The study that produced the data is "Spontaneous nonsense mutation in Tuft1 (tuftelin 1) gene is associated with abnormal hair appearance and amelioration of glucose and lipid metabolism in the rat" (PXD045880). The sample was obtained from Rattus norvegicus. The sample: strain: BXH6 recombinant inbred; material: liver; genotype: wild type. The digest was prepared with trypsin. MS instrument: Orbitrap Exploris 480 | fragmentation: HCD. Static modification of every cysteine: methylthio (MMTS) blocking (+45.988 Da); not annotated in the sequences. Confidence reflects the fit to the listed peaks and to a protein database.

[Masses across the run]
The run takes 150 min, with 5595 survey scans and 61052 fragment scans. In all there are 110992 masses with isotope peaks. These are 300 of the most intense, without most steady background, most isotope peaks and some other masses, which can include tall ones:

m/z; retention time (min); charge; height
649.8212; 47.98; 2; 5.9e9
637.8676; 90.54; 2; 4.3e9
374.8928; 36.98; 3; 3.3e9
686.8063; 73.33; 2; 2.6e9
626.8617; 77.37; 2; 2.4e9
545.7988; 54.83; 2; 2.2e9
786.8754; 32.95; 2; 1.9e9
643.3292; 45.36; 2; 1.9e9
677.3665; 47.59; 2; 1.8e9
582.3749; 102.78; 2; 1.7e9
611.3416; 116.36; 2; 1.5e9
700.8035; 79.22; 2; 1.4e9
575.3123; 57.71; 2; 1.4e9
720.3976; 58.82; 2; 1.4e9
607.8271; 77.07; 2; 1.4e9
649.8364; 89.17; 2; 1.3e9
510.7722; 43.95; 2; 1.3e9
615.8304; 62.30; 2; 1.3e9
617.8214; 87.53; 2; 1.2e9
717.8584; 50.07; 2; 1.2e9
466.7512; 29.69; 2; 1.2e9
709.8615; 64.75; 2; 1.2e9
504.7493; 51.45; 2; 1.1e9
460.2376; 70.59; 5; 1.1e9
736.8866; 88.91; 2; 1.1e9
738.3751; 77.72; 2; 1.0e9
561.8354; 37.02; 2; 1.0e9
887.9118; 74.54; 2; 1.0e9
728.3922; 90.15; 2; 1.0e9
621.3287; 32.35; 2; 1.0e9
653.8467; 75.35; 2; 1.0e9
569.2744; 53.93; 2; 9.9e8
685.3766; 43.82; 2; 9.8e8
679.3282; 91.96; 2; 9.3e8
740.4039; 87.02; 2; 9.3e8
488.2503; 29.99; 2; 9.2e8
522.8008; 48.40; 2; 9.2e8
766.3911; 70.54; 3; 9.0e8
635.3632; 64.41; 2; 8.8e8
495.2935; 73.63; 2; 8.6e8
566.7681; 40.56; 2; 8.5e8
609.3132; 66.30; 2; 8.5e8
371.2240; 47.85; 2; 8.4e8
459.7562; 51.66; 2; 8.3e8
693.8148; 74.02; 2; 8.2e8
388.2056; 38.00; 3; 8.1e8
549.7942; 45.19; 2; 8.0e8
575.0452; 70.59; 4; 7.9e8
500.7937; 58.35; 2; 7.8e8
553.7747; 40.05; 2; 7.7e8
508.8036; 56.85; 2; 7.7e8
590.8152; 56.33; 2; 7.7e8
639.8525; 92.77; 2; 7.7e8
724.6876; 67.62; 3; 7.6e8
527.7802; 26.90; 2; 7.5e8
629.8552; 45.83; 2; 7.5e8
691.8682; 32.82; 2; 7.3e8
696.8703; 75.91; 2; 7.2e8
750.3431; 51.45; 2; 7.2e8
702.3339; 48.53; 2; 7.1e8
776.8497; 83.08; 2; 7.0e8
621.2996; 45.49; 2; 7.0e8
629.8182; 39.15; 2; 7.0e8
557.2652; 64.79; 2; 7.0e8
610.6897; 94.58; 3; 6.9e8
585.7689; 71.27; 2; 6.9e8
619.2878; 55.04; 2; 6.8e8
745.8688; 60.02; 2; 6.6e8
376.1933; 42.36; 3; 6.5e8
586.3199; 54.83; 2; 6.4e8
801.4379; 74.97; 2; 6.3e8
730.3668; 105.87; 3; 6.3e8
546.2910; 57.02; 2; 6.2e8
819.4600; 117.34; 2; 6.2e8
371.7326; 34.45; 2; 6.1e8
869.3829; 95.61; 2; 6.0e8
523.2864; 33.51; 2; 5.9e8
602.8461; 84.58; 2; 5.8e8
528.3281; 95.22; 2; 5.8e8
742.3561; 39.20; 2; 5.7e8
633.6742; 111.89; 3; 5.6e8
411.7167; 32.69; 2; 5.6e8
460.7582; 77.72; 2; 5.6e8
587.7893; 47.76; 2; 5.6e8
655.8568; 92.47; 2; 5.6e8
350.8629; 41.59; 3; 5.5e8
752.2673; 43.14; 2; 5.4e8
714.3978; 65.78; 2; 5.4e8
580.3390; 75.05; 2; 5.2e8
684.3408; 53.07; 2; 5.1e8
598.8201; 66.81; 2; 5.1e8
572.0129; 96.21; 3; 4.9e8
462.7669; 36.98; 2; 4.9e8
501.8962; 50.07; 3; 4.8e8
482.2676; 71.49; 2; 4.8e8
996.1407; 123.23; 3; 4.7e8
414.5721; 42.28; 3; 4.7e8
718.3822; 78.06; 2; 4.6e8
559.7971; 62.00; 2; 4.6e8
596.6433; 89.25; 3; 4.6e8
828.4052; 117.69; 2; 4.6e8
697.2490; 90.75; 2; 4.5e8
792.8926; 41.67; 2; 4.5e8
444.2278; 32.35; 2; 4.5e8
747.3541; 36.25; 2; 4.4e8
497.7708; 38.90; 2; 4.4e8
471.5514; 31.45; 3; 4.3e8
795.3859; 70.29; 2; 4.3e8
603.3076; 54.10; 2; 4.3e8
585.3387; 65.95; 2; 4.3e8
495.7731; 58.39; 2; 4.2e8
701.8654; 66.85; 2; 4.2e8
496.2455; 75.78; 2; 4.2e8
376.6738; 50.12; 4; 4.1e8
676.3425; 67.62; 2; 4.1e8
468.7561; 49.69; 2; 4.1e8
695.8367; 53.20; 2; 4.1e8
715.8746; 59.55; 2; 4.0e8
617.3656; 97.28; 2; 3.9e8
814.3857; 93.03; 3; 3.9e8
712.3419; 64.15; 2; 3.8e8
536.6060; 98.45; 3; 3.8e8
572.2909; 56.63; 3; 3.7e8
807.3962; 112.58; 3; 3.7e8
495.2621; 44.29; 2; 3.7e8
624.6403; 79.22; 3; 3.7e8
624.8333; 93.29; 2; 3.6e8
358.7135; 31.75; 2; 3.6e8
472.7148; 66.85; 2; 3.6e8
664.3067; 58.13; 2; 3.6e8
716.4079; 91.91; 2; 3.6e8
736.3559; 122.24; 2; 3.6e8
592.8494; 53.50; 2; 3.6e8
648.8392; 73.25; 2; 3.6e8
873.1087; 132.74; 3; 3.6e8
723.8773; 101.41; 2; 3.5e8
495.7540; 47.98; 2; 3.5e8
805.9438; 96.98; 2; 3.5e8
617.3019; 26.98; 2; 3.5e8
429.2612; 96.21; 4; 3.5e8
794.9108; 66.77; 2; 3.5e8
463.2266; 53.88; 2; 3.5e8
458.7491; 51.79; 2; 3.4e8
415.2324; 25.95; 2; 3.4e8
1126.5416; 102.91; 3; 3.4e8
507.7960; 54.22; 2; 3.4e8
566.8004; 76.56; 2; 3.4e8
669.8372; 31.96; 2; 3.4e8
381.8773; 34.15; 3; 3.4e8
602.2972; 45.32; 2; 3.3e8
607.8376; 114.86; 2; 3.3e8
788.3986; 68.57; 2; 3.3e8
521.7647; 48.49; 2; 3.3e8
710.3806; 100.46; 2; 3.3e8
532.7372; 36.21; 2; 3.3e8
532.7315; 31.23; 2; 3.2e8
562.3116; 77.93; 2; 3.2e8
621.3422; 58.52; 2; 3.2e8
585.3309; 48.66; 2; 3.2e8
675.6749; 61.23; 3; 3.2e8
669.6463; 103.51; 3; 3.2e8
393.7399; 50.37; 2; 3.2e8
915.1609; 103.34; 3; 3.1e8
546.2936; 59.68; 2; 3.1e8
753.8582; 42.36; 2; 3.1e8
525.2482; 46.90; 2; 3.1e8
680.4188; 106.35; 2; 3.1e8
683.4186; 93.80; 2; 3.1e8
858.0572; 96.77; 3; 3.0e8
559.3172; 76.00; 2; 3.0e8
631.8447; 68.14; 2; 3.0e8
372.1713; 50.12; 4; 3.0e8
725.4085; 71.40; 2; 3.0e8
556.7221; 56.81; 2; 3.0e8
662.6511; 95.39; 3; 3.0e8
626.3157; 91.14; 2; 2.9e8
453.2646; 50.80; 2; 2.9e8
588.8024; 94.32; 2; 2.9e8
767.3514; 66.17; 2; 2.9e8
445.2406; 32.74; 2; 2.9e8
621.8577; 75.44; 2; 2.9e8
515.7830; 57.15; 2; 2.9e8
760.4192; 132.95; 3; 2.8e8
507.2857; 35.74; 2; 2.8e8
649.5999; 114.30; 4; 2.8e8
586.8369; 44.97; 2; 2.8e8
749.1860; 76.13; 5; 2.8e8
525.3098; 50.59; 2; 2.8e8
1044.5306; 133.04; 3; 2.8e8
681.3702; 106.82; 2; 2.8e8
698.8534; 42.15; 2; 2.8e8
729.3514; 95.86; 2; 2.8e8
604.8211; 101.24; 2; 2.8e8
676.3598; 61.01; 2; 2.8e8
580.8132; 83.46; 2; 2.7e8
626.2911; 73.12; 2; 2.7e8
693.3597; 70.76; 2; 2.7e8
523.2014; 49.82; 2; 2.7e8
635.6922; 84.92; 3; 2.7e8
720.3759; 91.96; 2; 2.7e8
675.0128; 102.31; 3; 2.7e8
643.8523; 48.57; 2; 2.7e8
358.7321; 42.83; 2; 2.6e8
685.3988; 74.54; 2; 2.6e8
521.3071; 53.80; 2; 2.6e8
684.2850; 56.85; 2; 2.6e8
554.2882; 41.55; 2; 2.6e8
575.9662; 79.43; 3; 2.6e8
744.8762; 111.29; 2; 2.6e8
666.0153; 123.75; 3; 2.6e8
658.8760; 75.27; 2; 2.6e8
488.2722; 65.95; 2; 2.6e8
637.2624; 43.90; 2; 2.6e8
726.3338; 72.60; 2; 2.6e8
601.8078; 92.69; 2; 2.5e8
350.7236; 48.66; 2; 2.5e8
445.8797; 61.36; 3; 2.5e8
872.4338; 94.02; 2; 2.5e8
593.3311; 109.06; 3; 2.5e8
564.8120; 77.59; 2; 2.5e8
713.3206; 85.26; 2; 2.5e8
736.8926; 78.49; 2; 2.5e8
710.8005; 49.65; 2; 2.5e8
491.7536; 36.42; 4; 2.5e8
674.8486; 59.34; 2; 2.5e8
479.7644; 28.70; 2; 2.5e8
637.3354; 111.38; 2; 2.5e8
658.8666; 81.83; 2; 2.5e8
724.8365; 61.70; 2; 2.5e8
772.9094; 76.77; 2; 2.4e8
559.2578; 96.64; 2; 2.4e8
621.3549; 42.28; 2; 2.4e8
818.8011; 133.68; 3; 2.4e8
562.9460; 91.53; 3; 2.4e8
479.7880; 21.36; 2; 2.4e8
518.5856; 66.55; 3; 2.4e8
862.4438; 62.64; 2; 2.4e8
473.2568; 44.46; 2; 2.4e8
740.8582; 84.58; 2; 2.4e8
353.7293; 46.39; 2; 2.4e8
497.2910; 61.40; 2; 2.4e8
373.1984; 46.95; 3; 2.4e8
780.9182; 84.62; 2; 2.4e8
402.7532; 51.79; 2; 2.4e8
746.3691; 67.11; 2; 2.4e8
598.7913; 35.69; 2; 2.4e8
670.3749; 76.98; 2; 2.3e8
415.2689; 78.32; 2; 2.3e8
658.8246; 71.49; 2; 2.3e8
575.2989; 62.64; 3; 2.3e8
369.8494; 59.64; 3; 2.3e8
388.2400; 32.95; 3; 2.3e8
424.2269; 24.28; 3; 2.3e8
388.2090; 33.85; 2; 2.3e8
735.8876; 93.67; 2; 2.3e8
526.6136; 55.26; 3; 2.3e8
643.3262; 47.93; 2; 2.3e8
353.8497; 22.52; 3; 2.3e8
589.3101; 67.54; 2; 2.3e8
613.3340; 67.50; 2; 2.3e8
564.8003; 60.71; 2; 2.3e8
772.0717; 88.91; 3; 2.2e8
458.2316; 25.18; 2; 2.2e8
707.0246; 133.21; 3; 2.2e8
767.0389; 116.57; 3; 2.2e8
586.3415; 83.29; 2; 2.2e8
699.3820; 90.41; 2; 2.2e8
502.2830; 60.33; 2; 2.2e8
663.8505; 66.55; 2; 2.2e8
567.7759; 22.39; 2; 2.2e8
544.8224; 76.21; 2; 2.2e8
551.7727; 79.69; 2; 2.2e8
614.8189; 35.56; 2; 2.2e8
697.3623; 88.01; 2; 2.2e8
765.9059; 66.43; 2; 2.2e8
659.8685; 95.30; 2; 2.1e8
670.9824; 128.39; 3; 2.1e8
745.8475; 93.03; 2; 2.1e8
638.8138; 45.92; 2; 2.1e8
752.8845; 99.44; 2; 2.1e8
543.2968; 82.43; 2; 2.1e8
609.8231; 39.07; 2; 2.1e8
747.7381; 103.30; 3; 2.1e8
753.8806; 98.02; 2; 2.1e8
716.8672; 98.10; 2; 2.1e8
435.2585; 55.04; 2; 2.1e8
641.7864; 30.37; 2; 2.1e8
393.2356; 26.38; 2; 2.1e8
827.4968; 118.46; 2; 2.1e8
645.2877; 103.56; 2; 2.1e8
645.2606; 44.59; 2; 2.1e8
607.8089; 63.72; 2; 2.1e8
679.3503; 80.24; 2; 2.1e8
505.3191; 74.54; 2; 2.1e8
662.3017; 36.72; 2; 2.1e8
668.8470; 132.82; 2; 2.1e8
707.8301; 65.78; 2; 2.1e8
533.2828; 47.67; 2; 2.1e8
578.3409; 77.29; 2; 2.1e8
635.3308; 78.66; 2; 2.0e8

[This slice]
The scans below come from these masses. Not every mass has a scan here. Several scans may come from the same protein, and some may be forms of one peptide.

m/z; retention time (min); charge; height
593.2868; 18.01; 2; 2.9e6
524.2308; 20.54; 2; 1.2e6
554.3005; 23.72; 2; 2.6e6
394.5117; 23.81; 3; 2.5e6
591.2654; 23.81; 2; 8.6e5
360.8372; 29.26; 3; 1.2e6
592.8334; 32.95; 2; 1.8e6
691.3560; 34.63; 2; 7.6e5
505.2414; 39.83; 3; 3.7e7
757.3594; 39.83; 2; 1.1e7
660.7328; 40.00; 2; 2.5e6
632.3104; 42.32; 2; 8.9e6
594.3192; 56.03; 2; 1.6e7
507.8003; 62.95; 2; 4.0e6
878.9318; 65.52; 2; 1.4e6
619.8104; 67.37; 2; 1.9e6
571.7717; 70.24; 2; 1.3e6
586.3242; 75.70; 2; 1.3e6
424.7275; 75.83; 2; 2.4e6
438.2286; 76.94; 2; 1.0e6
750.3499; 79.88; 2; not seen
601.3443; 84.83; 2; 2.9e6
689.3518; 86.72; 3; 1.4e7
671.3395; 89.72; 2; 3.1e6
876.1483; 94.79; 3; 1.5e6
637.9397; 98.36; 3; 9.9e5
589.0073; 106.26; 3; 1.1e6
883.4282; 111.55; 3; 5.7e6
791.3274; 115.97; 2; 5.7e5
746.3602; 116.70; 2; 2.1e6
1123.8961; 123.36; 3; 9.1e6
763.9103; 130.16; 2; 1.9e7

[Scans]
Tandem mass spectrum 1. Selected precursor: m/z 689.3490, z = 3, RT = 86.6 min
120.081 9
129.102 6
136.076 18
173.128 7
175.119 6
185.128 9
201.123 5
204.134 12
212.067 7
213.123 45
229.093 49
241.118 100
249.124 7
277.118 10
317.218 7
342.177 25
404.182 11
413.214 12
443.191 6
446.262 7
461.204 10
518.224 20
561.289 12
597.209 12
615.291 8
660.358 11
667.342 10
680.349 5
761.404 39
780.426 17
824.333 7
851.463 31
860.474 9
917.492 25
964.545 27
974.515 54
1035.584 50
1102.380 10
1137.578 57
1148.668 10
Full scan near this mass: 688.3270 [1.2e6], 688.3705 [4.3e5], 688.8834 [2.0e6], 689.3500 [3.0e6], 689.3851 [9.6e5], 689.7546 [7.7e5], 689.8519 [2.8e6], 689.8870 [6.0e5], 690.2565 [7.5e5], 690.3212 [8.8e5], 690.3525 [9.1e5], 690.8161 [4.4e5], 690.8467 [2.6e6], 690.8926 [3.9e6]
Identified fragments: {"175.119": "y1+", "120.081": "imm. F", "136.076": "imm. Y"}
Top candidate: KPLEAFTVCLYAHADVSR (60%); alternatively something unlisted (40%)
Likely interfering peptide: NNIALALEVTYR [z=2] - b2+ 229.093, b3+ 342.177, b4+ 413.214, y5+ 667.342, y6+ 780.426, y7+ 851.463, y8+ 964.545, y9+ 1035.584, y10+ 1148.668

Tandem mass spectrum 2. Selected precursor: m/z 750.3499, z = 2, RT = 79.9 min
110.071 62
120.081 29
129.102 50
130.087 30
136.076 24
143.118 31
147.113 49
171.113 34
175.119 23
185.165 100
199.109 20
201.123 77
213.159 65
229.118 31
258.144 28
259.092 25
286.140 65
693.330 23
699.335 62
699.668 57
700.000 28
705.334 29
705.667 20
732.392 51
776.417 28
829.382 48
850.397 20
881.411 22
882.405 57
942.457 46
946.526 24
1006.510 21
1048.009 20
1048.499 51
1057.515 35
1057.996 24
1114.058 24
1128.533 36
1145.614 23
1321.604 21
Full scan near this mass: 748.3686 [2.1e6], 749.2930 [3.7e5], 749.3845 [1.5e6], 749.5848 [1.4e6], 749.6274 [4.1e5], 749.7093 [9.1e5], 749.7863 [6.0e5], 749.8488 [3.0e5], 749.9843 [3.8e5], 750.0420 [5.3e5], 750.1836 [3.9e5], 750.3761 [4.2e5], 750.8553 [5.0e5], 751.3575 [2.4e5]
Identified fragments: {"175.119": "y1+", "829.382": "y6+", "942.457": "y7+", "1128.533": "y9+", "259.092": "b2+", "120.081": "imm. F", "136.076": "imm. Y"}
Top candidate: EELGELSEQFYR (90%)

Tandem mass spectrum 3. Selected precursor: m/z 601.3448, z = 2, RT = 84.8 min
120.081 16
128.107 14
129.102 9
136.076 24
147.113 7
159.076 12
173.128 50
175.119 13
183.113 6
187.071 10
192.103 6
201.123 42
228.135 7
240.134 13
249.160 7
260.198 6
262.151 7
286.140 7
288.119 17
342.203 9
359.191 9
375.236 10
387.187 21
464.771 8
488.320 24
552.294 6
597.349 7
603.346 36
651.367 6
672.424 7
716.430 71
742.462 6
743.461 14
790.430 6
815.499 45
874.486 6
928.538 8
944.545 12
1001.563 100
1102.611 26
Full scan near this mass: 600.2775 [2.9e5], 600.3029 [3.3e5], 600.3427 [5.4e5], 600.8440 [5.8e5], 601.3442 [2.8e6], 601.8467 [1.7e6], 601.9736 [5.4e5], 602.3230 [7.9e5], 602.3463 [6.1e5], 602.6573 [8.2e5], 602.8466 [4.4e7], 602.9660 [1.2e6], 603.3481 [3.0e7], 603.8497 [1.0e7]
Identified fragments: {"175.119": "y1+", "262.151": "y2+", "375.236": "y3+", "488.320": "y4+", "603.346": "y5+", "716.430": "y6+", "815.499": "y7+", "944.545": "y8+", "1001.563": "y9+", "1102.611": "y10+", "201.123": "b2+", "387.187": "b4+", "183.113": "b2-H2O+", "240.134": "b3-H2O+", "173.128": "a2+", "359.191": "a4+", "159.076": "internal TG", "187.071": "internal GE", "286.140": "internal GEV", "288.119": "internal TGE", "342.203": "internal EVL"}
Top candidate: VTGEVLDILSR (99%)

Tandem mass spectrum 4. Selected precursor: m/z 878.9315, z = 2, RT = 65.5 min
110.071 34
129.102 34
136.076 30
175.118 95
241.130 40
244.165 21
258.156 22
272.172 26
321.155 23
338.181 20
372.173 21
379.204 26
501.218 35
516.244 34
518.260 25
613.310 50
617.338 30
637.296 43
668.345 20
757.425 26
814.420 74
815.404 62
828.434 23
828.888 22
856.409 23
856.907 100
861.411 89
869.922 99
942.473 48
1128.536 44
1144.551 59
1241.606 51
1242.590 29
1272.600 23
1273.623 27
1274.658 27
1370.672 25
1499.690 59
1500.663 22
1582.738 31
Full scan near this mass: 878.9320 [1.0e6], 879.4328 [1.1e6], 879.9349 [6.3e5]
Against scan 2, the neutral mass is about 257.16 Da heavier. Recurring here: that scan's y1+, y7+ and y9+. Shifted by that mass: scan 2's b2+ to 516.244 (b4+ here).
Identified fragments: {"175.118": "y1+", "338.181": "y2+", "613.310": "y4+", "942.473": "y7+", "1128.536": "y9+", "1241.606": "y10+", "1370.672": "y11+", "1499.690": "y12+", "258.156": "b2+", "516.244": "b4+", "815.404": "b7+", "1144.551": "b10+", "1272.600": "b11+", "1582.738": "b13+", "321.155": "y2-NH3+", "241.130": "b2-NH3+", "668.345": "b6-H2O+", "869.922": "precursor-H2O++", "136.076": "imm. Y"}
Top candidate: TREELGELSEQFYR (99%)

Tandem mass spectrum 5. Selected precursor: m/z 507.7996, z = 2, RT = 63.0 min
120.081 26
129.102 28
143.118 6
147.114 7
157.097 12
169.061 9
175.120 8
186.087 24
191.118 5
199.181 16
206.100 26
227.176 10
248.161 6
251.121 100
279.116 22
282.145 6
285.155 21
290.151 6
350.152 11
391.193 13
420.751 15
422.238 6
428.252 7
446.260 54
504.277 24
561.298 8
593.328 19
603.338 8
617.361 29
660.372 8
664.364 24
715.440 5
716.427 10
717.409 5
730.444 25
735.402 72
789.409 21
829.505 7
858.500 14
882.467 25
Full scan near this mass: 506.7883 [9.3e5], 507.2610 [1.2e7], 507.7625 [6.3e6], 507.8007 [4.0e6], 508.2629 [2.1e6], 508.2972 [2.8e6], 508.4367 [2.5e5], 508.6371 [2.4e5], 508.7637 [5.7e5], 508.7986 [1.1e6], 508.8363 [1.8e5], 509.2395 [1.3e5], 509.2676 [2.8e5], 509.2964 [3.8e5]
Identified fragments: {"175.120": "y1+", "391.193": "y3+", "504.277": "y4+", "617.361": "y5+", "730.444": "y6+", "858.500": "y7+", "157.097": "b2+", "285.155": "b3+", "420.751": "y7-H2O++", "129.102": "a2+"}
Top candidate: GVQLLLSER (99%)
Likely interfering peptide: MFAAFPTTK [z=2] - y1+ 147.114, y2+ 248.161, b2+ 279.116, b3+ 350.152, y4+ 446.260, y5+ 593.328, y6+ 664.364, y7+ 735.402, y8+ 882.467

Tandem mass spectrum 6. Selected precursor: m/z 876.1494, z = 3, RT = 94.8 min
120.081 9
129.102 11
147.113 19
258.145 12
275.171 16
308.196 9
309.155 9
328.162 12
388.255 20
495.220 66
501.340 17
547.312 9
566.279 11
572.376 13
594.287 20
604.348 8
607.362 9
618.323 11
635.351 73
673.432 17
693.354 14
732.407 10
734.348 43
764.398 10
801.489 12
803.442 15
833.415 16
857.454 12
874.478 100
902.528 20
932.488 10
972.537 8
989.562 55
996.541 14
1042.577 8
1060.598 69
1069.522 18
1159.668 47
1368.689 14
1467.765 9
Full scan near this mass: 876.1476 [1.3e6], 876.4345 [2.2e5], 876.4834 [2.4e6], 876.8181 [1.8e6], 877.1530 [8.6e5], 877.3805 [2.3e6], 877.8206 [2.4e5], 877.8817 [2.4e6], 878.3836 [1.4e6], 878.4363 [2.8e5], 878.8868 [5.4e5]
Identified fragments: {"147.113": "y1+", "275.171": "y2+", "388.255": "y3+", "501.340": "y4+", "572.376": "y5+", "801.489": "y7+", "902.528": "y8+", "989.562": "y9+", "1060.598": "y10+", "1159.668": "y11+", "996.541": "y20++", "328.162": "b4+", "635.351": "b7+", "732.407": "b8+", "803.442": "b9+", "874.478": "b10+", "1368.689": "b15+", "1467.765": "b16+", "129.102": "y1-H2O+", "258.145": "y2-NH3+", "972.537": "y9-NH3+", "618.323": "b7-NH3+", "857.454": "b10-NH3+", "308.196": "internal PPL", "309.155": "internal PPN", "495.220": "internal PPNAD", "594.287": "internal PPNADV"}
Top candidate: AAQGPPLPAAPPNADVVASTQTALLQK (99%)

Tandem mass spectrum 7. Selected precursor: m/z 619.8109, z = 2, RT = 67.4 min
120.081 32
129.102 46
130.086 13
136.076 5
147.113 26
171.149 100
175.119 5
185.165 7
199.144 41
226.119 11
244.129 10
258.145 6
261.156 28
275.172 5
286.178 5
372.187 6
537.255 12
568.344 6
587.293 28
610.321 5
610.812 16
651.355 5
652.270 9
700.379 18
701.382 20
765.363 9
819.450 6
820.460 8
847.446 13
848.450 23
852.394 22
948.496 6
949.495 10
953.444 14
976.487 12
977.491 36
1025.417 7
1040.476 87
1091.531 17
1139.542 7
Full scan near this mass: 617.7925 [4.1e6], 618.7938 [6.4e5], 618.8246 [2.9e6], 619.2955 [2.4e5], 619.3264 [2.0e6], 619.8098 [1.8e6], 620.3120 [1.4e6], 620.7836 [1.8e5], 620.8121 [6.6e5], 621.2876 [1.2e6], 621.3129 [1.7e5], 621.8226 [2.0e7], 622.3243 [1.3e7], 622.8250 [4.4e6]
Identified fragments: {"147.113": "y1+", "275.172": "y2+", "537.255": "y4+", "765.363": "y6+", "852.394": "y7+", "953.444": "y8+", "1040.476": "y9+", "1139.542": "y10+", "199.144": "b2+", "286.178": "b3+", "129.102": "y1-H2O+", "130.086": "y1-NH3+", "258.145": "y2-NH3+", "171.149": "a2+"}
Top candidate: VVSTSLDCLQK (99%)
Likely interfering peptide: RAPFDLFENK [z=2] - y2+ 261.156, b5+ 587.293, b6+ 700.379, b7+ 847.446, b8+ 976.487

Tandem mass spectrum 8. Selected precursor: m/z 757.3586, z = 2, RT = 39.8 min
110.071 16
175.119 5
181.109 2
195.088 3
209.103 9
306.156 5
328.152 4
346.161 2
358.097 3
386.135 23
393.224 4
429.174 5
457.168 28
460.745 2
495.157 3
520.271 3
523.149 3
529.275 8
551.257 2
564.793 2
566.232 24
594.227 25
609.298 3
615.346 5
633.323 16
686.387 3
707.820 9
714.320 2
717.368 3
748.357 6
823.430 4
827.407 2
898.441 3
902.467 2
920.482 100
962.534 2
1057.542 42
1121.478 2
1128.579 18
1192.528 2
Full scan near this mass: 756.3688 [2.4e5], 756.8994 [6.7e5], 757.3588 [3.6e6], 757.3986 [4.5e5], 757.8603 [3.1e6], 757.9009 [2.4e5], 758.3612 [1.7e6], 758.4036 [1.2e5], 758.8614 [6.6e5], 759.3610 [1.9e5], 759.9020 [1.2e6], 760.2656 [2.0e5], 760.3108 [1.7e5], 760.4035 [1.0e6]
Identified fragments: {"175.119": "y1+", "393.224": "y3+", "609.298": "y5+", "823.430": "y7+", "920.482": "y8+", "460.745": "y8++", "1057.542": "y9+", "529.275": "y9++", "1128.579": "y10+", "564.793": "y10++", "633.323": "y11++", "707.820": "y12++", "386.135": "b3+", "457.168": "b4+", "594.227": "b5+", "1121.478": "b10+", "1192.528": "b11+", "902.467": "y8-H2O+", "520.271": "y9-H2O++", "429.174": "a4+", "566.232": "a5+", "748.357": "precursor-H2O++", "181.109": "internal HA-CO", "209.103": "internal HA", "306.156": "internal AHP", "346.161": "internal HAH", "358.097": "internal CHA", "495.157": "internal CHAH", "110.071": "imm. H"}
Top candidate: VCHAHPTLSEAFR (99%)
Likely interfering peptide: HGNEIYIAPSGVQK [z=2] - b2+ 195.088, b5+ 551.257, y6+ 615.346, y7+ 686.387, b6+ 714.320, b7+ 827.407, b8+ 898.441, y9+ 962.534

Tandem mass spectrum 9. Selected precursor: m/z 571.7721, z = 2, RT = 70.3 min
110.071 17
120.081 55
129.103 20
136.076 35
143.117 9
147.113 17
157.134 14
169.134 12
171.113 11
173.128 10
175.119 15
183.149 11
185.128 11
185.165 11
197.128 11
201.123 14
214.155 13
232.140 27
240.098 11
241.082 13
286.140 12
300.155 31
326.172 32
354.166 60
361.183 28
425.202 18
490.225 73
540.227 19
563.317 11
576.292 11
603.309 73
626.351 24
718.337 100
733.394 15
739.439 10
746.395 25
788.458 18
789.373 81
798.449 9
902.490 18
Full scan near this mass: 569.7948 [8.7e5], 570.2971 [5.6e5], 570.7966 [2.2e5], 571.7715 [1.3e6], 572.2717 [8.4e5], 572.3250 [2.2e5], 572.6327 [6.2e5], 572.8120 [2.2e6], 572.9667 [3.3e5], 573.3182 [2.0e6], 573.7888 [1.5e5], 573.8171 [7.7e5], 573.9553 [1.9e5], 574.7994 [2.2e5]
Identified fragments: {"175.119": "y1+", "232.140": "y2+", "361.183": "y3+", "490.225": "y4+", "603.309": "y5+", "718.337": "y6+", "789.373": "y7+", "241.082": "b2+", "354.166": "b3+", "425.202": "b4+", "540.227": "b5+", "326.172": "a3+", "157.134": "internal IA-CO", "185.128": "internal IA", "300.155": "internal IAD"}
Top candidate: [Gln->pyro-Glu]-QEIADIEEGR (99%)

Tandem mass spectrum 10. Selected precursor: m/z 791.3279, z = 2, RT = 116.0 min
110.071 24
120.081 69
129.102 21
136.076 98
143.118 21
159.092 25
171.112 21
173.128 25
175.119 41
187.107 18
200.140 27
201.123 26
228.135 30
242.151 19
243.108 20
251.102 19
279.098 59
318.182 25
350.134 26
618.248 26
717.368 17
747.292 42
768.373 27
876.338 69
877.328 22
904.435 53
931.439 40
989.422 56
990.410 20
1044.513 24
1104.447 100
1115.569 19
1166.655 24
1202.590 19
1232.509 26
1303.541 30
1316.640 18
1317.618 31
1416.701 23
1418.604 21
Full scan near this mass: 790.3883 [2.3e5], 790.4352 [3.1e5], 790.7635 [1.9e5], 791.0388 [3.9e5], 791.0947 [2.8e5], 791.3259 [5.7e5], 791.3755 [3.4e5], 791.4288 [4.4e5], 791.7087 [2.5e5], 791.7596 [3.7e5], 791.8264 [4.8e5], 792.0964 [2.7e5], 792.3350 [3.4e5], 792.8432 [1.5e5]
Identified fragments: {"175.119": "y1+", "618.248": "y4+", "747.292": "y5+", "876.338": "y6+", "989.422": "y7+", "1104.447": "y8+", "1232.509": "y9+", "1303.541": "y10+", "279.098": "b2+", "350.134": "b3+", "251.102": "a2+", "120.081": "imm. F", "136.076": "imm. Y"}
Top candidate: YDAQDLEEFCFR (99%)

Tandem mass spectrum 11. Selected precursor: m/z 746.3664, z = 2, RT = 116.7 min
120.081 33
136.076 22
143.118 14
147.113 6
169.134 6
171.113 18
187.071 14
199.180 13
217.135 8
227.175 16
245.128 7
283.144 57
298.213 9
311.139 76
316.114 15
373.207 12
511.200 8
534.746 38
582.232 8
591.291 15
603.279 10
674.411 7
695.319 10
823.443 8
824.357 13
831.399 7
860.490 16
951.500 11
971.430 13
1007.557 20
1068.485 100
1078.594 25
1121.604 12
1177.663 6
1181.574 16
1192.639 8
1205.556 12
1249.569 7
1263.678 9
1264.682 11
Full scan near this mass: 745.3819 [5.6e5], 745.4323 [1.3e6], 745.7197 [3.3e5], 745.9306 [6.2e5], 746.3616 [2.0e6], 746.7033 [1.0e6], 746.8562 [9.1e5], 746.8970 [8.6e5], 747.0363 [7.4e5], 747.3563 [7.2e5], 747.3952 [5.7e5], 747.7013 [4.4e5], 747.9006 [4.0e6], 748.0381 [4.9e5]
Identified fragments: {"147.113": "y1+", "511.200": "y4+", "582.232": "y5+", "695.319": "y6+", "824.357": "y7+", "971.430": "y8+", "1068.485": "y9+", "534.746": "y9++", "1181.574": "y10+", "591.291": "y10++", "311.139": "b2+", "283.144": "a2+", "217.135": "internal PF-CO", "245.128": "internal PF", "120.081": "imm. F", "136.076": "imm. Y"}
Top candidate: YFLPFELACQSK (90%)
Likely interfering peptide: GEEVAFWTELLAK [z=2] - b2+ 187.071, b3+ 316.114, y6+ 674.411, y7+ 860.490, y8+ 1007.557, y9+ 1078.594, y10+ 1177.663

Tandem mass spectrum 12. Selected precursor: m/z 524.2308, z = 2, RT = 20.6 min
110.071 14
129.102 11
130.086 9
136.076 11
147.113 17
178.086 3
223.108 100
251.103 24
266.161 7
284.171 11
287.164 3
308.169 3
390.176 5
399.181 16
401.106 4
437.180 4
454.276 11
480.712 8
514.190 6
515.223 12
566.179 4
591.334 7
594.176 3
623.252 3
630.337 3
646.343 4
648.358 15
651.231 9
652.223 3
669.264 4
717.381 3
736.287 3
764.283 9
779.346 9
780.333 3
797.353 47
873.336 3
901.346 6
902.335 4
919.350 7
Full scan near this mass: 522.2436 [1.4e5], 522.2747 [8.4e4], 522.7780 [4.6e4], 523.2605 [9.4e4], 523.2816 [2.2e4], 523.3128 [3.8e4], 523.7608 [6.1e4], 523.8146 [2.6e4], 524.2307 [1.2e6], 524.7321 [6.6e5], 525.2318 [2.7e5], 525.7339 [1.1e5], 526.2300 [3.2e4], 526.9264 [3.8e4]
Identified fragments: {"147.113": "y1+", "284.171": "y2+", "454.276": "y4+", "591.334": "y5+", "648.358": "y6+", "797.353": "y7+", "399.181": "y7++", "480.712": "y8++", "251.103": "b2+", "594.176": "b5+", "764.283": "b7+", "901.346": "b8+", "129.102": "y1-H2O+", "130.086": "y1-NH3+", "266.161": "y2-H2O+", "780.333": "y7-NH3+", "223.108": "a2+", "736.287": "a7+", "515.223": "precursor-H2O++", "308.169": "internal HGI", "401.106": "internal CGHG", "110.071": "imm. H", "136.076": "imm. Y"}
Top candidate: SYCGHGIHK (99%)

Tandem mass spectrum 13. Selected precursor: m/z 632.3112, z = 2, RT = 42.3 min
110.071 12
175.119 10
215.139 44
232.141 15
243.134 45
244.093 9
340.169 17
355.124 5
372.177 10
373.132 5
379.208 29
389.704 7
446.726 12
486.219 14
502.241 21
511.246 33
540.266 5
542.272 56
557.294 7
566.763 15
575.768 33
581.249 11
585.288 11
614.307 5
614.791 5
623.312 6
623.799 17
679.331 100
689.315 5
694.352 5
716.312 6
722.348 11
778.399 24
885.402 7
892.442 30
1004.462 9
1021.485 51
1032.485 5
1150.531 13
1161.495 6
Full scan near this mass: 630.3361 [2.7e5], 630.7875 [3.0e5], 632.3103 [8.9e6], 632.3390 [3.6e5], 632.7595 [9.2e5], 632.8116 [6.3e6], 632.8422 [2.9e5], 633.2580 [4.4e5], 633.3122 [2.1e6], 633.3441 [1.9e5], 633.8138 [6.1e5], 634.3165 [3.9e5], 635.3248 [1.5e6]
Identified fragments: {"175.119": "y1+", "232.141": "y2+", "379.208": "y3+", "542.272": "y4+", "679.331": "y5+", "340.169": "y5++", "778.399": "y6+", "389.704": "y6++", "892.442": "y7+", "446.726": "y7++", "1021.485": "y8+", "511.246": "y8++", "1150.531": "y9+", "575.768": "y9++", "243.134": "b2+", "372.177": "b3+", "486.219": "b4+", "585.288": "b5+", "722.348": "b6+", "885.402": "b7+", "1032.485": "b8+", "1004.462": "y8-NH3+", "502.241": "y8-H2O++", "566.763": "y9-H2O++", "215.139": "a2+", "557.294": "a5+", "694.352": "a6+", "623.799": "precursor-NH3++", "244.093": "internal EN", "110.071": "imm. H"}
Top candidate: LEENVHYFGR (99%)

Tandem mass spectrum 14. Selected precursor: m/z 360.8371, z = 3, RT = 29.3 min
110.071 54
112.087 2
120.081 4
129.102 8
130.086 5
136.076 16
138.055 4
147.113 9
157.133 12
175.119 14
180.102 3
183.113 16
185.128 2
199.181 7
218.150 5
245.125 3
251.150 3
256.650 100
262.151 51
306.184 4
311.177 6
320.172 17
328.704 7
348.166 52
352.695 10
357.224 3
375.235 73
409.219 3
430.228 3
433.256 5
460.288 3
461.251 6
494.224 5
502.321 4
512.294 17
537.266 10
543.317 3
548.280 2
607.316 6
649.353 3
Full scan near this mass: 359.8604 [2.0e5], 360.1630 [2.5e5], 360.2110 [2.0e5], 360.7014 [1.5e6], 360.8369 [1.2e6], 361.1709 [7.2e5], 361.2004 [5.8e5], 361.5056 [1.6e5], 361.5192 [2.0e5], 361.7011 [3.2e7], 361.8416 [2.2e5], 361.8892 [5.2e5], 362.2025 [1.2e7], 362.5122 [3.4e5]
Identified fragments: {"147.113": "y1+", "218.150": "y2+", "129.102": "y1-H2O+", "130.086": "y1-NH3+", "649.353": "y6-NH3+", "110.071": "imm. H", "136.076": "imm. Y"}
Top candidate: QHCAYTIAK (80%); alternatively something unlisted (20%)

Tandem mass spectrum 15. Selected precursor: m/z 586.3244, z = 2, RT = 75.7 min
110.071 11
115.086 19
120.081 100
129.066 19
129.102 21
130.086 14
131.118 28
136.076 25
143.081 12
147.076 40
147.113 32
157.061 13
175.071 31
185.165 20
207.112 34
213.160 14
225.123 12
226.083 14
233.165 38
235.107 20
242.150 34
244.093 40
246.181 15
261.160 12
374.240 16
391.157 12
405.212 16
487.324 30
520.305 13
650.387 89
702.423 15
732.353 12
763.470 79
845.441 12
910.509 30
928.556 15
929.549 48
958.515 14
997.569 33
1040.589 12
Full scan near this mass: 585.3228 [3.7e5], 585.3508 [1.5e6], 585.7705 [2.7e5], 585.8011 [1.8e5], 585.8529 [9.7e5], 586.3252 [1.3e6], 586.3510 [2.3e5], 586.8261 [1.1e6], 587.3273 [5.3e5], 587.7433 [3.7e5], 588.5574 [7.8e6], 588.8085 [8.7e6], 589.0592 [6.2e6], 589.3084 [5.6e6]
Identified fragments: {"147.113": "y1+", "246.181": "y2+", "374.240": "y3+", "487.324": "y4+", "650.387": "y5+", "763.470": "y6+", "997.569": "y8+", "175.071": "b2+", "129.102": "y1-H2O+", "130.086": "y1-NH3+", "157.061": "b2-H2O+", "244.093": "b3-H2O+", "391.157": "b4-H2O+", "147.076": "a2+", "207.112": "internal SF-CO", "233.165": "internal FL-CO", "235.107": "internal SF", "242.150": "internal LQ", "261.160": "internal FL", "405.212": "internal YLQ", "120.081": "imm. F", "136.076": "imm. Y"}
Top candidate: SSSFLYLQVK (99%)

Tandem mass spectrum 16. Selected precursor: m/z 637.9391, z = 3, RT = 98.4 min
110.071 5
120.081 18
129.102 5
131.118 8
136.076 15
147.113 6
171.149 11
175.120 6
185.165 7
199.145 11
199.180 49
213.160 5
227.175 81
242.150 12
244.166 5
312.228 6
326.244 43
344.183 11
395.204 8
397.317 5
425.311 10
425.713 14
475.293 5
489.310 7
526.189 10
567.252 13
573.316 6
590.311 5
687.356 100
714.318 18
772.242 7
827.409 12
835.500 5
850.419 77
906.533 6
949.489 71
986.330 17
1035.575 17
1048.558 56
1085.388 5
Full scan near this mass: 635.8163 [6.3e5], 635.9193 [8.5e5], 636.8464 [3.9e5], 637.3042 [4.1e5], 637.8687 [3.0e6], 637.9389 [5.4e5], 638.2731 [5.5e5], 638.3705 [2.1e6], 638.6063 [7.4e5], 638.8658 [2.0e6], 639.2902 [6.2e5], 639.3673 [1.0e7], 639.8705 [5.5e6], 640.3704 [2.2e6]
Identified fragments: {"175.120": "y1+", "395.204": "y3+", "567.252": "y5+", "714.318": "y6+", "827.409": "y7+", "526.189": "b5+", "772.242": "b7+", "986.330": "b9+", "1085.388": "b10+", "110.071": "imm. H", "120.081": "imm. F", "136.076": "imm. Y"}
Top candidate: HDGSEPCVDVLFGDGYR (99%)
Likely interfering peptide: LLVVYPWTQR [z=2] - b2+ 227.175, b3+ 326.244, b4+ 425.311, y5+ 687.356, y6+ 850.419, y7+ 949.489, y8+ 1048.558

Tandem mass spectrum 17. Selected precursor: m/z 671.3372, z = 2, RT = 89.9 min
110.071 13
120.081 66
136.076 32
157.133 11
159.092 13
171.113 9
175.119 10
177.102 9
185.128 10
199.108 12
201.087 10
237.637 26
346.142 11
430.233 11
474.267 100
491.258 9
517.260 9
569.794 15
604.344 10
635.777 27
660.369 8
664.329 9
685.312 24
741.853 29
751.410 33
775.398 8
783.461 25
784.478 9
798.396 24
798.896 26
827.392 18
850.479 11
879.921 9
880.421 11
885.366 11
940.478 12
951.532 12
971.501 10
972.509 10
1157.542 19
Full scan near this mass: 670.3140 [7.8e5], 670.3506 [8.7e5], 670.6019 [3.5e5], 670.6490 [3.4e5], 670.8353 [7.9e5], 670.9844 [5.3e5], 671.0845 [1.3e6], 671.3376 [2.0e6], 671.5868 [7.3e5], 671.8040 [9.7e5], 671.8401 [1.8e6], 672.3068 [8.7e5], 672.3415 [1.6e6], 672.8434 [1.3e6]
Identified fragments: {"175.119": "y1+", "491.258": "y5+", "604.344": "y6+", "751.410": "y7+", "850.479": "y8+", "951.532": "y9+", "1157.542": "y11+", "185.128": "b2+", "157.133": "a2+", "120.081": "imm. F"}
Top candidate: LAGCTVFITGASR (99%)

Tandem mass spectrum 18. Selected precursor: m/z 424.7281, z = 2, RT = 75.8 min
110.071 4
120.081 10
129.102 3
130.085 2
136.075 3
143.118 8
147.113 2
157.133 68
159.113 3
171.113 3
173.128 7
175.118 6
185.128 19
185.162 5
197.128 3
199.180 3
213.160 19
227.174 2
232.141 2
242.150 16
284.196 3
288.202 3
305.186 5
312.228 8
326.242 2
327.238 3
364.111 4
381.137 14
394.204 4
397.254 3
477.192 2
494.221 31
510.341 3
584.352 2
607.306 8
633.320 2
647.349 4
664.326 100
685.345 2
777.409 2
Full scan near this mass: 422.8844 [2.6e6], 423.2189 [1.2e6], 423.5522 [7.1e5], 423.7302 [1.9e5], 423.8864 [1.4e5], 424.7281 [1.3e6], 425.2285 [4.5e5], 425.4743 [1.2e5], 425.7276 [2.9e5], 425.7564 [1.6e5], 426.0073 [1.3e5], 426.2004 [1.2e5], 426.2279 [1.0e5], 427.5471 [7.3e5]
Identified fragments: {"175.118": "y1+", "232.141": "y2+", "381.137": "y3+", "494.221": "y4+", "607.306": "y5+", "664.326": "y6+", "777.409": "y7+", "185.128": "b2+", "242.150": "b3+", "364.111": "y3-NH3+", "477.192": "y4-NH3+", "157.133": "a2+", "143.118": "internal LG-CO", "171.113": "internal LG", "199.180": "internal LL-CO", "227.174": "internal LL", "284.196": "internal LGL"}
Top candidate: ALGLLCGR (99%)

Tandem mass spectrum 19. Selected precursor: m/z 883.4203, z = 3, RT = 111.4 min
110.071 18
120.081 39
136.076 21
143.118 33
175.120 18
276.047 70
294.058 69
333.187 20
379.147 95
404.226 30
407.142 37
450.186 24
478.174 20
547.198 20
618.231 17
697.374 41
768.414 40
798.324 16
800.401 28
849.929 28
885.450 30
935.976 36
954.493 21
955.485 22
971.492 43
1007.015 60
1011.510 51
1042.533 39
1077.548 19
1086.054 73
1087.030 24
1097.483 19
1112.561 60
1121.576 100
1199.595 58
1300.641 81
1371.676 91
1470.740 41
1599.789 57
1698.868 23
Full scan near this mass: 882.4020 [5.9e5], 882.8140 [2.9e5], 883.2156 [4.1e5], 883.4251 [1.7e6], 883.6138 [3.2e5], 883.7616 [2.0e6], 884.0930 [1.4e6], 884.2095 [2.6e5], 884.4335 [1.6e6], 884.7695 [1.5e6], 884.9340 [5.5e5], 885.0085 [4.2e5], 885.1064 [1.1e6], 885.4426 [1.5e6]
Identified fragments: {"175.120": "y1+", "333.187": "y3+", "404.226": "y4+", "697.374": "y7+", "768.414": "y8+", "954.493": "y9+", "1011.510": "y10+", "1112.561": "y11+", "1199.595": "y12+", "1300.641": "y13+", "1371.676": "y14+", "1470.740": "y15+", "1599.789": "y16+", "800.401": "y16++", "1698.868": "y17+", "849.929": "y17++", "885.450": "y18++", "935.976": "y19++", "971.492": "y20++", "1007.015": "y21++", "1042.533": "y22++", "1086.054": "y23++", "1121.576": "y24++", "294.058": "b3+", "407.142": "b4+", "478.174": "b5+", "276.047": "b3-H2O+", "547.198": "b6-H2O+", "618.231": "b7-H2O+", "379.147": "a4+", "450.186": "a5+", "110.071": "imm. H"}
Top candidate: CSGIASAAATAVEVATSTGWAGHVAGTR (99%)

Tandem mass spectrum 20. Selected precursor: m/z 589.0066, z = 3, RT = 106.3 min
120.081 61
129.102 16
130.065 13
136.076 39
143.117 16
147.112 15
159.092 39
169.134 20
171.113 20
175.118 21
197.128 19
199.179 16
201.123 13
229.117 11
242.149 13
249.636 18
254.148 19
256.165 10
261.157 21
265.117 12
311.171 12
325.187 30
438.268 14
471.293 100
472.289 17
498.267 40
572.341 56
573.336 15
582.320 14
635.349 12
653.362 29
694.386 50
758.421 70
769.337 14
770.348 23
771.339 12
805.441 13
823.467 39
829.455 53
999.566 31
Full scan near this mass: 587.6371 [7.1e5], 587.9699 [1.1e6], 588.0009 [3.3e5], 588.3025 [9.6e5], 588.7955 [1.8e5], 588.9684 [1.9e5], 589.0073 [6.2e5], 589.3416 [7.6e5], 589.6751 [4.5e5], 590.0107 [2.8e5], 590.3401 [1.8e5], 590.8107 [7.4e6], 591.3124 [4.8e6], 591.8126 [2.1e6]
Identified fragments: {"147.112": "y1+", "261.157": "y3+", "471.293": "y5+", "572.341": "y6+", "758.421": "y7+", "829.455": "y8+", "999.566": "y10+", "201.123": "b2+", "582.320": "b6+", "653.362": "b7+", "823.467": "b9+", "129.102": "y1-H2O+", "311.171": "b3-H2O+", "635.349": "b7-H2O+", "143.117": "internal VA-CO", "171.113": "internal VA", "242.149": "internal AIG", "254.148": "internal PGV", "325.187": "internal PGVA", "438.268": "internal PGVAI", "159.092": "imm. W"}
Top candidate: LSQPGVAIGLAWTPLGGK (99%)

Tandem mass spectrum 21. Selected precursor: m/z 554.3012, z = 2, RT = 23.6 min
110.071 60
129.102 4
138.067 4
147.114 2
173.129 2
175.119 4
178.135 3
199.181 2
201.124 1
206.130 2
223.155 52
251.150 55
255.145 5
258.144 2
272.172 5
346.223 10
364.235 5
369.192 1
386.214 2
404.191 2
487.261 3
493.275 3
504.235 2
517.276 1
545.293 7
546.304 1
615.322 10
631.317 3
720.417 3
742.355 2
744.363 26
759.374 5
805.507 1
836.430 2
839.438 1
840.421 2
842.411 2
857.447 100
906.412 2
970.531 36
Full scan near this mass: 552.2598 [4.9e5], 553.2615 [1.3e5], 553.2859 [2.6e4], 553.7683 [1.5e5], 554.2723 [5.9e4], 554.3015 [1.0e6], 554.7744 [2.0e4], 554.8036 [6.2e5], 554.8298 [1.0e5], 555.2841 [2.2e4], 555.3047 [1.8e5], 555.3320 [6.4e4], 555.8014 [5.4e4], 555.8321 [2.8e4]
Identified fragments: {"175.119": "y1+", "272.172": "y2+", "386.214": "y3+", "487.261": "y4+", "615.322": "y5+", "744.363": "y6+", "857.447": "y7+", "970.531": "y8+", "251.150": "b2+", "364.235": "b3+", "493.275": "b4+", "836.430": "b7+", "255.145": "y2-NH3+", "369.192": "y3-NH3+", "839.438": "y7-H2O+", "840.421": "y7-NH3+", "346.223": "b3-H2O+", "223.155": "a2+", "545.293": "precursor-H2O++", "110.071": "imm. H"}
Top candidate: HLLEQTNPR (99%)

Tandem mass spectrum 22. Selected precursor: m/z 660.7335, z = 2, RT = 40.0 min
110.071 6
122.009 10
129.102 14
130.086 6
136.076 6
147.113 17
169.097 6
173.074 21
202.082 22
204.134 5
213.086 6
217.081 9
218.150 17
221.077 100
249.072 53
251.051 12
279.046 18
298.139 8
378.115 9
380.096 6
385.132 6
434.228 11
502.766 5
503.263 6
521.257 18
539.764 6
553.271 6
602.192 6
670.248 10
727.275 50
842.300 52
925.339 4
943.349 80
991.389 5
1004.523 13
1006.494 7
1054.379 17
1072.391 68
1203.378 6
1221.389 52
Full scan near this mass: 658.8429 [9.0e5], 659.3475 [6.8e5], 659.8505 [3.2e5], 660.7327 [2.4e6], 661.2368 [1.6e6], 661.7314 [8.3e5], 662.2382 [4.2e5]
Identified fragments: {"147.113": "y1+", "218.150": "y2+", "434.228": "y4+", "521.257": "y5+", "670.248": "y6+", "727.275": "y7+", "842.300": "y8+", "943.349": "y9+", "1072.391": "y10+", "1221.389": "y11+", "249.072": "b2+", "378.115": "b3+", "129.102": "y1-H2O+", "130.086": "y1-NH3+", "925.339": "y9-H2O+", "1054.379": "y10-H2O+", "1203.378": "y11-H2O+", "602.192": "y11-H2O++", "221.077": "a2+", "217.081": "internal TD", "251.051": "internal CE-CO", "279.046": "internal CE", "380.096": "internal CET"}
Top candidate: VCETDGCSSEAK (99%)

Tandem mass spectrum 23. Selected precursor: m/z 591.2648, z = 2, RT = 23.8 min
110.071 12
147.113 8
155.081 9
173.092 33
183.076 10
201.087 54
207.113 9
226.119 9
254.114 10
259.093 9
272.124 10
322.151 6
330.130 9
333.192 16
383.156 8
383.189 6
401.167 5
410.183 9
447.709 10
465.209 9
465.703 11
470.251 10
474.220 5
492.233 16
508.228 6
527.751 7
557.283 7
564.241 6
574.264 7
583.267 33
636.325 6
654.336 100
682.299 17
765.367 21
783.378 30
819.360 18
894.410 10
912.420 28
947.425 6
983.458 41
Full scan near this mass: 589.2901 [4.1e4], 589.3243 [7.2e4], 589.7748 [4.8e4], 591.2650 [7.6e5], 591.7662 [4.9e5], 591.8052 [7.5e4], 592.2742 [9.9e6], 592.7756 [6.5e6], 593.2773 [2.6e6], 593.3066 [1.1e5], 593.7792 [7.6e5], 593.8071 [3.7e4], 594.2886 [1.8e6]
Identified fragments: {"682.299": "y6+", "819.360": "y7+", "410.183": "y7++", "947.425": "y8+", "474.220": "y8++", "465.209": "y8-H2O++", "465.703": "y8-NH3++", "207.113": "a2+", "110.071": "imm. H"}
Top candidate: AYQHCVSTAR (90%)

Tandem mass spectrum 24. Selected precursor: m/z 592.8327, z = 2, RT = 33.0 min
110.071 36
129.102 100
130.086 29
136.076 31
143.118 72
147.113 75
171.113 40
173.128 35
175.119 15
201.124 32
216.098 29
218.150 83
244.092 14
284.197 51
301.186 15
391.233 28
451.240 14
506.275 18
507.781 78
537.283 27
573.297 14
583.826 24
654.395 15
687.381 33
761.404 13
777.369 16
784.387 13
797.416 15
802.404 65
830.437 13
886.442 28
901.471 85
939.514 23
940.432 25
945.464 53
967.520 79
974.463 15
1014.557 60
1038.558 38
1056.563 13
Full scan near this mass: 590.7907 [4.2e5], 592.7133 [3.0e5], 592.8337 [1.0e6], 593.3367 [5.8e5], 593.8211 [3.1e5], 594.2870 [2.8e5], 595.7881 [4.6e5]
Identified fragments: {"147.113": "y1+", "218.150": "y2+", "687.381": "y6+", "802.404": "y7+", "901.471": "y8+", "451.240": "y8++", "1014.557": "y9+", "507.781": "y9++", "171.113": "b2+", "284.197": "b3+", "654.395": "b6+", "967.520": "b9+", "1038.558": "b10+", "129.102": "y1-H2O+", "130.086": "y1-NH3+", "201.124": "y2-NH3+", "784.387": "y7-H2O+", "143.118": "a2+", "583.826": "precursor-H2O++"}
Top candidate: GLLVDRPSEAK (90%)

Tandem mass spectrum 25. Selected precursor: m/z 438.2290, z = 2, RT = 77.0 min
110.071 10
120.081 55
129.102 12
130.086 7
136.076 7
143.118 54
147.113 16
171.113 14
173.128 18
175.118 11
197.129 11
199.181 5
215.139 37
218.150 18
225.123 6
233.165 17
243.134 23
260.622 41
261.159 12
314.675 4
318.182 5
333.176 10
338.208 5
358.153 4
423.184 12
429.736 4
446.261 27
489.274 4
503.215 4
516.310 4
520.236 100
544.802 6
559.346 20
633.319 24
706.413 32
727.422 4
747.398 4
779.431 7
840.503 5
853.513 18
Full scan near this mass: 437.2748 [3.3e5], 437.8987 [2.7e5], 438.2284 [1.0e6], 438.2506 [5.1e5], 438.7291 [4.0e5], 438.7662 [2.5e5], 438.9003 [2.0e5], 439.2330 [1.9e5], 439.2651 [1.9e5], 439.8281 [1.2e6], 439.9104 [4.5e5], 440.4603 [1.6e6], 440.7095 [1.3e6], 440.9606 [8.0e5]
Identified fragments: {"175.118": "y1+", "423.184": "y3+", "520.236": "y4+", "260.622": "y4++", "633.319": "y5+", "243.134": "b2+", "225.123": "b2-H2O+", "338.208": "b3-H2O+", "215.139": "a2+"}
Top candidate: ELLPCVR (95%)

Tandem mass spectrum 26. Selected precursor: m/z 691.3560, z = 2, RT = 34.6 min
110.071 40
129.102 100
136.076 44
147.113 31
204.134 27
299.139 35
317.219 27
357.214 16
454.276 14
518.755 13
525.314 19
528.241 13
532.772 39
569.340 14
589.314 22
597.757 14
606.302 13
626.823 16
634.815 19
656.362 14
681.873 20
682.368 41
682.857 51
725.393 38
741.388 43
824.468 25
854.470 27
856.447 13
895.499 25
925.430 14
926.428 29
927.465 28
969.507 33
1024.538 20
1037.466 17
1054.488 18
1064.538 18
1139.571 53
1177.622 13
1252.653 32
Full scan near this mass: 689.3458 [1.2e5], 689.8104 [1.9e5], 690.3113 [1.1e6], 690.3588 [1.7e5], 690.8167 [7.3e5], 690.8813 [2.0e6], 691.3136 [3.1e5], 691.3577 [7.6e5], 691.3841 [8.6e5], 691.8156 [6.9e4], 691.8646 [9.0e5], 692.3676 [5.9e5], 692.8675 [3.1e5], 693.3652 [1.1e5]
Identified fragments: {"147.113": "y1+", "569.340": "y5+", "741.388": "y7+", "854.470": "y8+", "969.507": "y9+", "606.302": "y11++", "634.815": "y12++", "528.241": "b5+", "129.102": "y1-H2O+", "110.071": "imm. H"}
Top candidate: LGNQDLGDHATLK (99%)
Likely interfering peptide: KLDEAVAEAHLGK [z=2] - y2+ 204.134, y3+ 317.219, b3+ 357.214, y4+ 454.276, y5+ 525.314, b6+ 656.362, y7+ 725.393, y9+ 895.499, y10+ 1024.538, b10+ 1064.538, y11+ 1139.571, b11+ 1177.622, y12+ 1252.653

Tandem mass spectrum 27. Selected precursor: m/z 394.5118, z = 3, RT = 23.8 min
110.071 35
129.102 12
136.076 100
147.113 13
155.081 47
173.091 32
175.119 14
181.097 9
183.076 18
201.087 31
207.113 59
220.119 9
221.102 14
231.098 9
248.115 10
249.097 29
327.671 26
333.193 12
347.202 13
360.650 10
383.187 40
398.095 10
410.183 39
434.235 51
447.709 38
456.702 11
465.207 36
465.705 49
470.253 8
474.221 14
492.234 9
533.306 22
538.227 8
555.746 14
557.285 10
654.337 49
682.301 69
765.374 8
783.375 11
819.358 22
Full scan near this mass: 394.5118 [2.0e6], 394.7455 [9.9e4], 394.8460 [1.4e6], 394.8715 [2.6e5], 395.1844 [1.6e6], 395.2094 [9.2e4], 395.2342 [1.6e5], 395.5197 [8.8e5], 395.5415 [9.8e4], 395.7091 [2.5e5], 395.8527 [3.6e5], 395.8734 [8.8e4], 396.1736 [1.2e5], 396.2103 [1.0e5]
Same neutral mass as scan 23, in a different charge state and at about the same time. Shared peaks include that scan's y6+, y7+ and y7++.
Identified fragments: {"175.119": "y1+", "347.202": "y3+", "434.235": "y4+", "533.306": "y5+", "682.301": "y6+", "819.358": "y7+", "410.183": "y7++", "555.746": "y9++", "465.207": "y8-H2O++", "207.113": "a2+", "155.081": "internal TA-H2O", "173.091": "internal TA", "110.071": "imm. H", "136.076": "imm. Y"}
Top candidate: AYQHCVSTAR (99%)

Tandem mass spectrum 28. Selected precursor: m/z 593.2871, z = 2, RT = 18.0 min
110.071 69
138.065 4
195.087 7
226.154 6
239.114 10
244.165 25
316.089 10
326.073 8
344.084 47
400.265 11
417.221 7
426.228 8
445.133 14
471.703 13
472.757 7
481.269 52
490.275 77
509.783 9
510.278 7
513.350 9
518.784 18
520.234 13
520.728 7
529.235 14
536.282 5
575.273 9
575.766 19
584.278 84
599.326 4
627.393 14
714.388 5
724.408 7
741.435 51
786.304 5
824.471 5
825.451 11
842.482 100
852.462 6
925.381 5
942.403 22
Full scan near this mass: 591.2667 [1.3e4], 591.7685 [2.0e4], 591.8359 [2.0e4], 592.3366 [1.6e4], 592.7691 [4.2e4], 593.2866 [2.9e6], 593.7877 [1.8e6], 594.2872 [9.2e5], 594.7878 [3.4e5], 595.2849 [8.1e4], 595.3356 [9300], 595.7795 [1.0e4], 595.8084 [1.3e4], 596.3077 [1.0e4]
Identified fragments: {"244.165": "y2+", "400.265": "y3+", "513.350": "y4+", "627.393": "y5+", "741.435": "y6+", "842.482": "y7+", "490.275": "y8++", "518.784": "y9++", "344.084": "b3+", "445.133": "b4+", "786.304": "b7+", "942.403": "b8+", "471.703": "b8++", "520.234": "b9++", "226.154": "y2-H2O+", "724.408": "y6-NH3+", "824.471": "y7-H2O+", "825.451": "y7-NH3+", "481.269": "y8-H2O++", "509.783": "y9-H2O++", "326.073": "b3-H2O+", "925.381": "b8-NH3+", "316.089": "a3+", "584.278": "precursor-H2O++", "195.087": "internal GH", "239.114": "internal HT", "110.071": "imm. H"}
Top candidate: CGHTNNLRPK (99%)

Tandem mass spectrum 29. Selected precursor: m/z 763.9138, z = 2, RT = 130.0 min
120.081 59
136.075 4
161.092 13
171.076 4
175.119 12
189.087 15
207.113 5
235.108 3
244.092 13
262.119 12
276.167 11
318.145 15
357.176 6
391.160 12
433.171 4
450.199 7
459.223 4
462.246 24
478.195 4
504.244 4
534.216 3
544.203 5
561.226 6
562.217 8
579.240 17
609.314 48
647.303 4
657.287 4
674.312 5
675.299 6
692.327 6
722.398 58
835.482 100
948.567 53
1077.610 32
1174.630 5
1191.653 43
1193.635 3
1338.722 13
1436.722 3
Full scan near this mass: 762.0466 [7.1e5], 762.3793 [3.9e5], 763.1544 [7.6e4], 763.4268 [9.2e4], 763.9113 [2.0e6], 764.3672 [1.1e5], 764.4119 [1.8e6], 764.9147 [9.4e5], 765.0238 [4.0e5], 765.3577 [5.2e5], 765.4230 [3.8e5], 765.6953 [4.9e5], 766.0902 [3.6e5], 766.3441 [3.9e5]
Identified fragments: {"175.119": "y1+", "276.167": "y2+", "462.246": "y3+", "609.314": "y4+", "722.398": "y5+", "835.482": "y6+", "948.567": "y7+", "1077.610": "y8+", "1191.653": "y9+", "1338.722": "y10+", "189.087": "b2+", "450.199": "b4+", "579.240": "b5+", "692.327": "b6+", "1174.630": "y9-NH3+", "171.076": "b2-H2O+", "318.145": "b3-H2O+", "433.171": "b4-NH3+", "561.226": "b5-H2O+", "562.217": "b5-NH3+", "674.312": "b6-H2O+", "675.299": "b6-NH3+", "161.092": "a2+", "207.113": "internal SF-CO", "235.108": "internal SF", "244.092": "internal NE", "262.119": "internal FN", "357.176": "internal NEI", "391.160": "internal FNE", "478.195": "internal SFNE", "504.244": "internal FNEI", "120.081": "imm. F"}
Top candidate: TSFNEILLFWTR (90%)

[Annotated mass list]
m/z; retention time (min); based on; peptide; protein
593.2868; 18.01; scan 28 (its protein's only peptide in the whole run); CGHTNNLRPK; Uba52 (rests on one peptide)
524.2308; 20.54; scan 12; SYCGHGIHK; Metap1
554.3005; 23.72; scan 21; HLLEQTNPR; Mri1
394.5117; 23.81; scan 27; AYQHCVSTAR; Chchd6
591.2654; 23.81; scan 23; AYQHCVSTAR; Chchd6
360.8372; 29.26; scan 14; QHCAYTIAK (uncertain); Hsdl2, if the peptide is right
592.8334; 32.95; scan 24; GLLVDRPSEAK; Acin1
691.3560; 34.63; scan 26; LGNQDLGDHATLK; Serpinf2
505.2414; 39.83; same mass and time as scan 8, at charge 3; VCHAHPTLSEAFR; Dld
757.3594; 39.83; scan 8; VCHAHPTLSEAFR; Dld
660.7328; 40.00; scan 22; VCETDGCSSEAK; Metap1
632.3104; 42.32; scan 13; LEENVHYFGR; Acad9
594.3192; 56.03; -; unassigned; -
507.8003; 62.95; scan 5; GVQLLLSER; Aifm2
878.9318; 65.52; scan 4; TREELGELSEQFYR; Lonp2
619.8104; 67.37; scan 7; VVSTSLDCLQK; Arfgef2
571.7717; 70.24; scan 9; [Gln->pyro-Glu]-QEIADIEEGR; Gldc
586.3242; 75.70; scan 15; SSSFLYLQVK; Htatip2
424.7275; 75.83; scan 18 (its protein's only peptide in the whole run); ALGLLCGR; Npc1 (rests on one peptide)
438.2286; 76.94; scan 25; ELLPCVR; Aifm2
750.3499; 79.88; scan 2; EELGELSEQFYR; Lonp2
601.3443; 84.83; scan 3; VTGEVLDILSR; Flot1
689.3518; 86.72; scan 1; KPLEAFTVCLYAHADVSR (uncertain); Crp, if the peptide is right
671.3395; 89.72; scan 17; LAGCTVFITGASR; Hsdl2
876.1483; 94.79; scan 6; AAQGPPLPAAPPNADVVASTQTALLQK; Znrd2
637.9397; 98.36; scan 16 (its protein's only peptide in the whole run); HDGSEPCVDVLFGDGYR; Mrpl53 (rests on one peptide)
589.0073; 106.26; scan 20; LSQPGVAIGLAWTPLGGK; Lonp2
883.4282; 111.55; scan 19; CSGIASAAATAVEVATSTGWAGHVAGTR; Qprt
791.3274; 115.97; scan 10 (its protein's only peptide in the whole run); YDAQDLEEFCFR; Rcbtb2 (rests on one peptide)
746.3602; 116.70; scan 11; YFLPFELACQSK; Arfgef2 (or a close relative)
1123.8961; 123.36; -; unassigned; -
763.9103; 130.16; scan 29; TSFNEILLFWTR; Crp

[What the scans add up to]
- Scans 2, 4 and 20: 3 peptides of Lon protease homolog 2, peroxisomal (Lonp2, Q3MIB4). These scans cover residues 139-152 and 651-668 of its 852 residues.
- Scans 5 and 25: 2 peptides of Ferroptosis suppressor protein 1 (Aifm2, D4AA14). These scans cover residues 213-219 and 230-238 of its 403 residues.
- Scans 7 and 11: 2 peptides of Brefeldin A-inhibited guanine nucleotide-exchange protein 2 (Arfgef2, Q7TSU1). These scans cover residues 68-79 and 83-93 of its 1791 residues. 1 of the peptides could also come from a close relative.
- Scans 12 and 22: 2 peptides of Methionine aminopeptidase (Metap1, D3ZE72). These scans cover residues 40-51 and 322-330 of its 418 residues.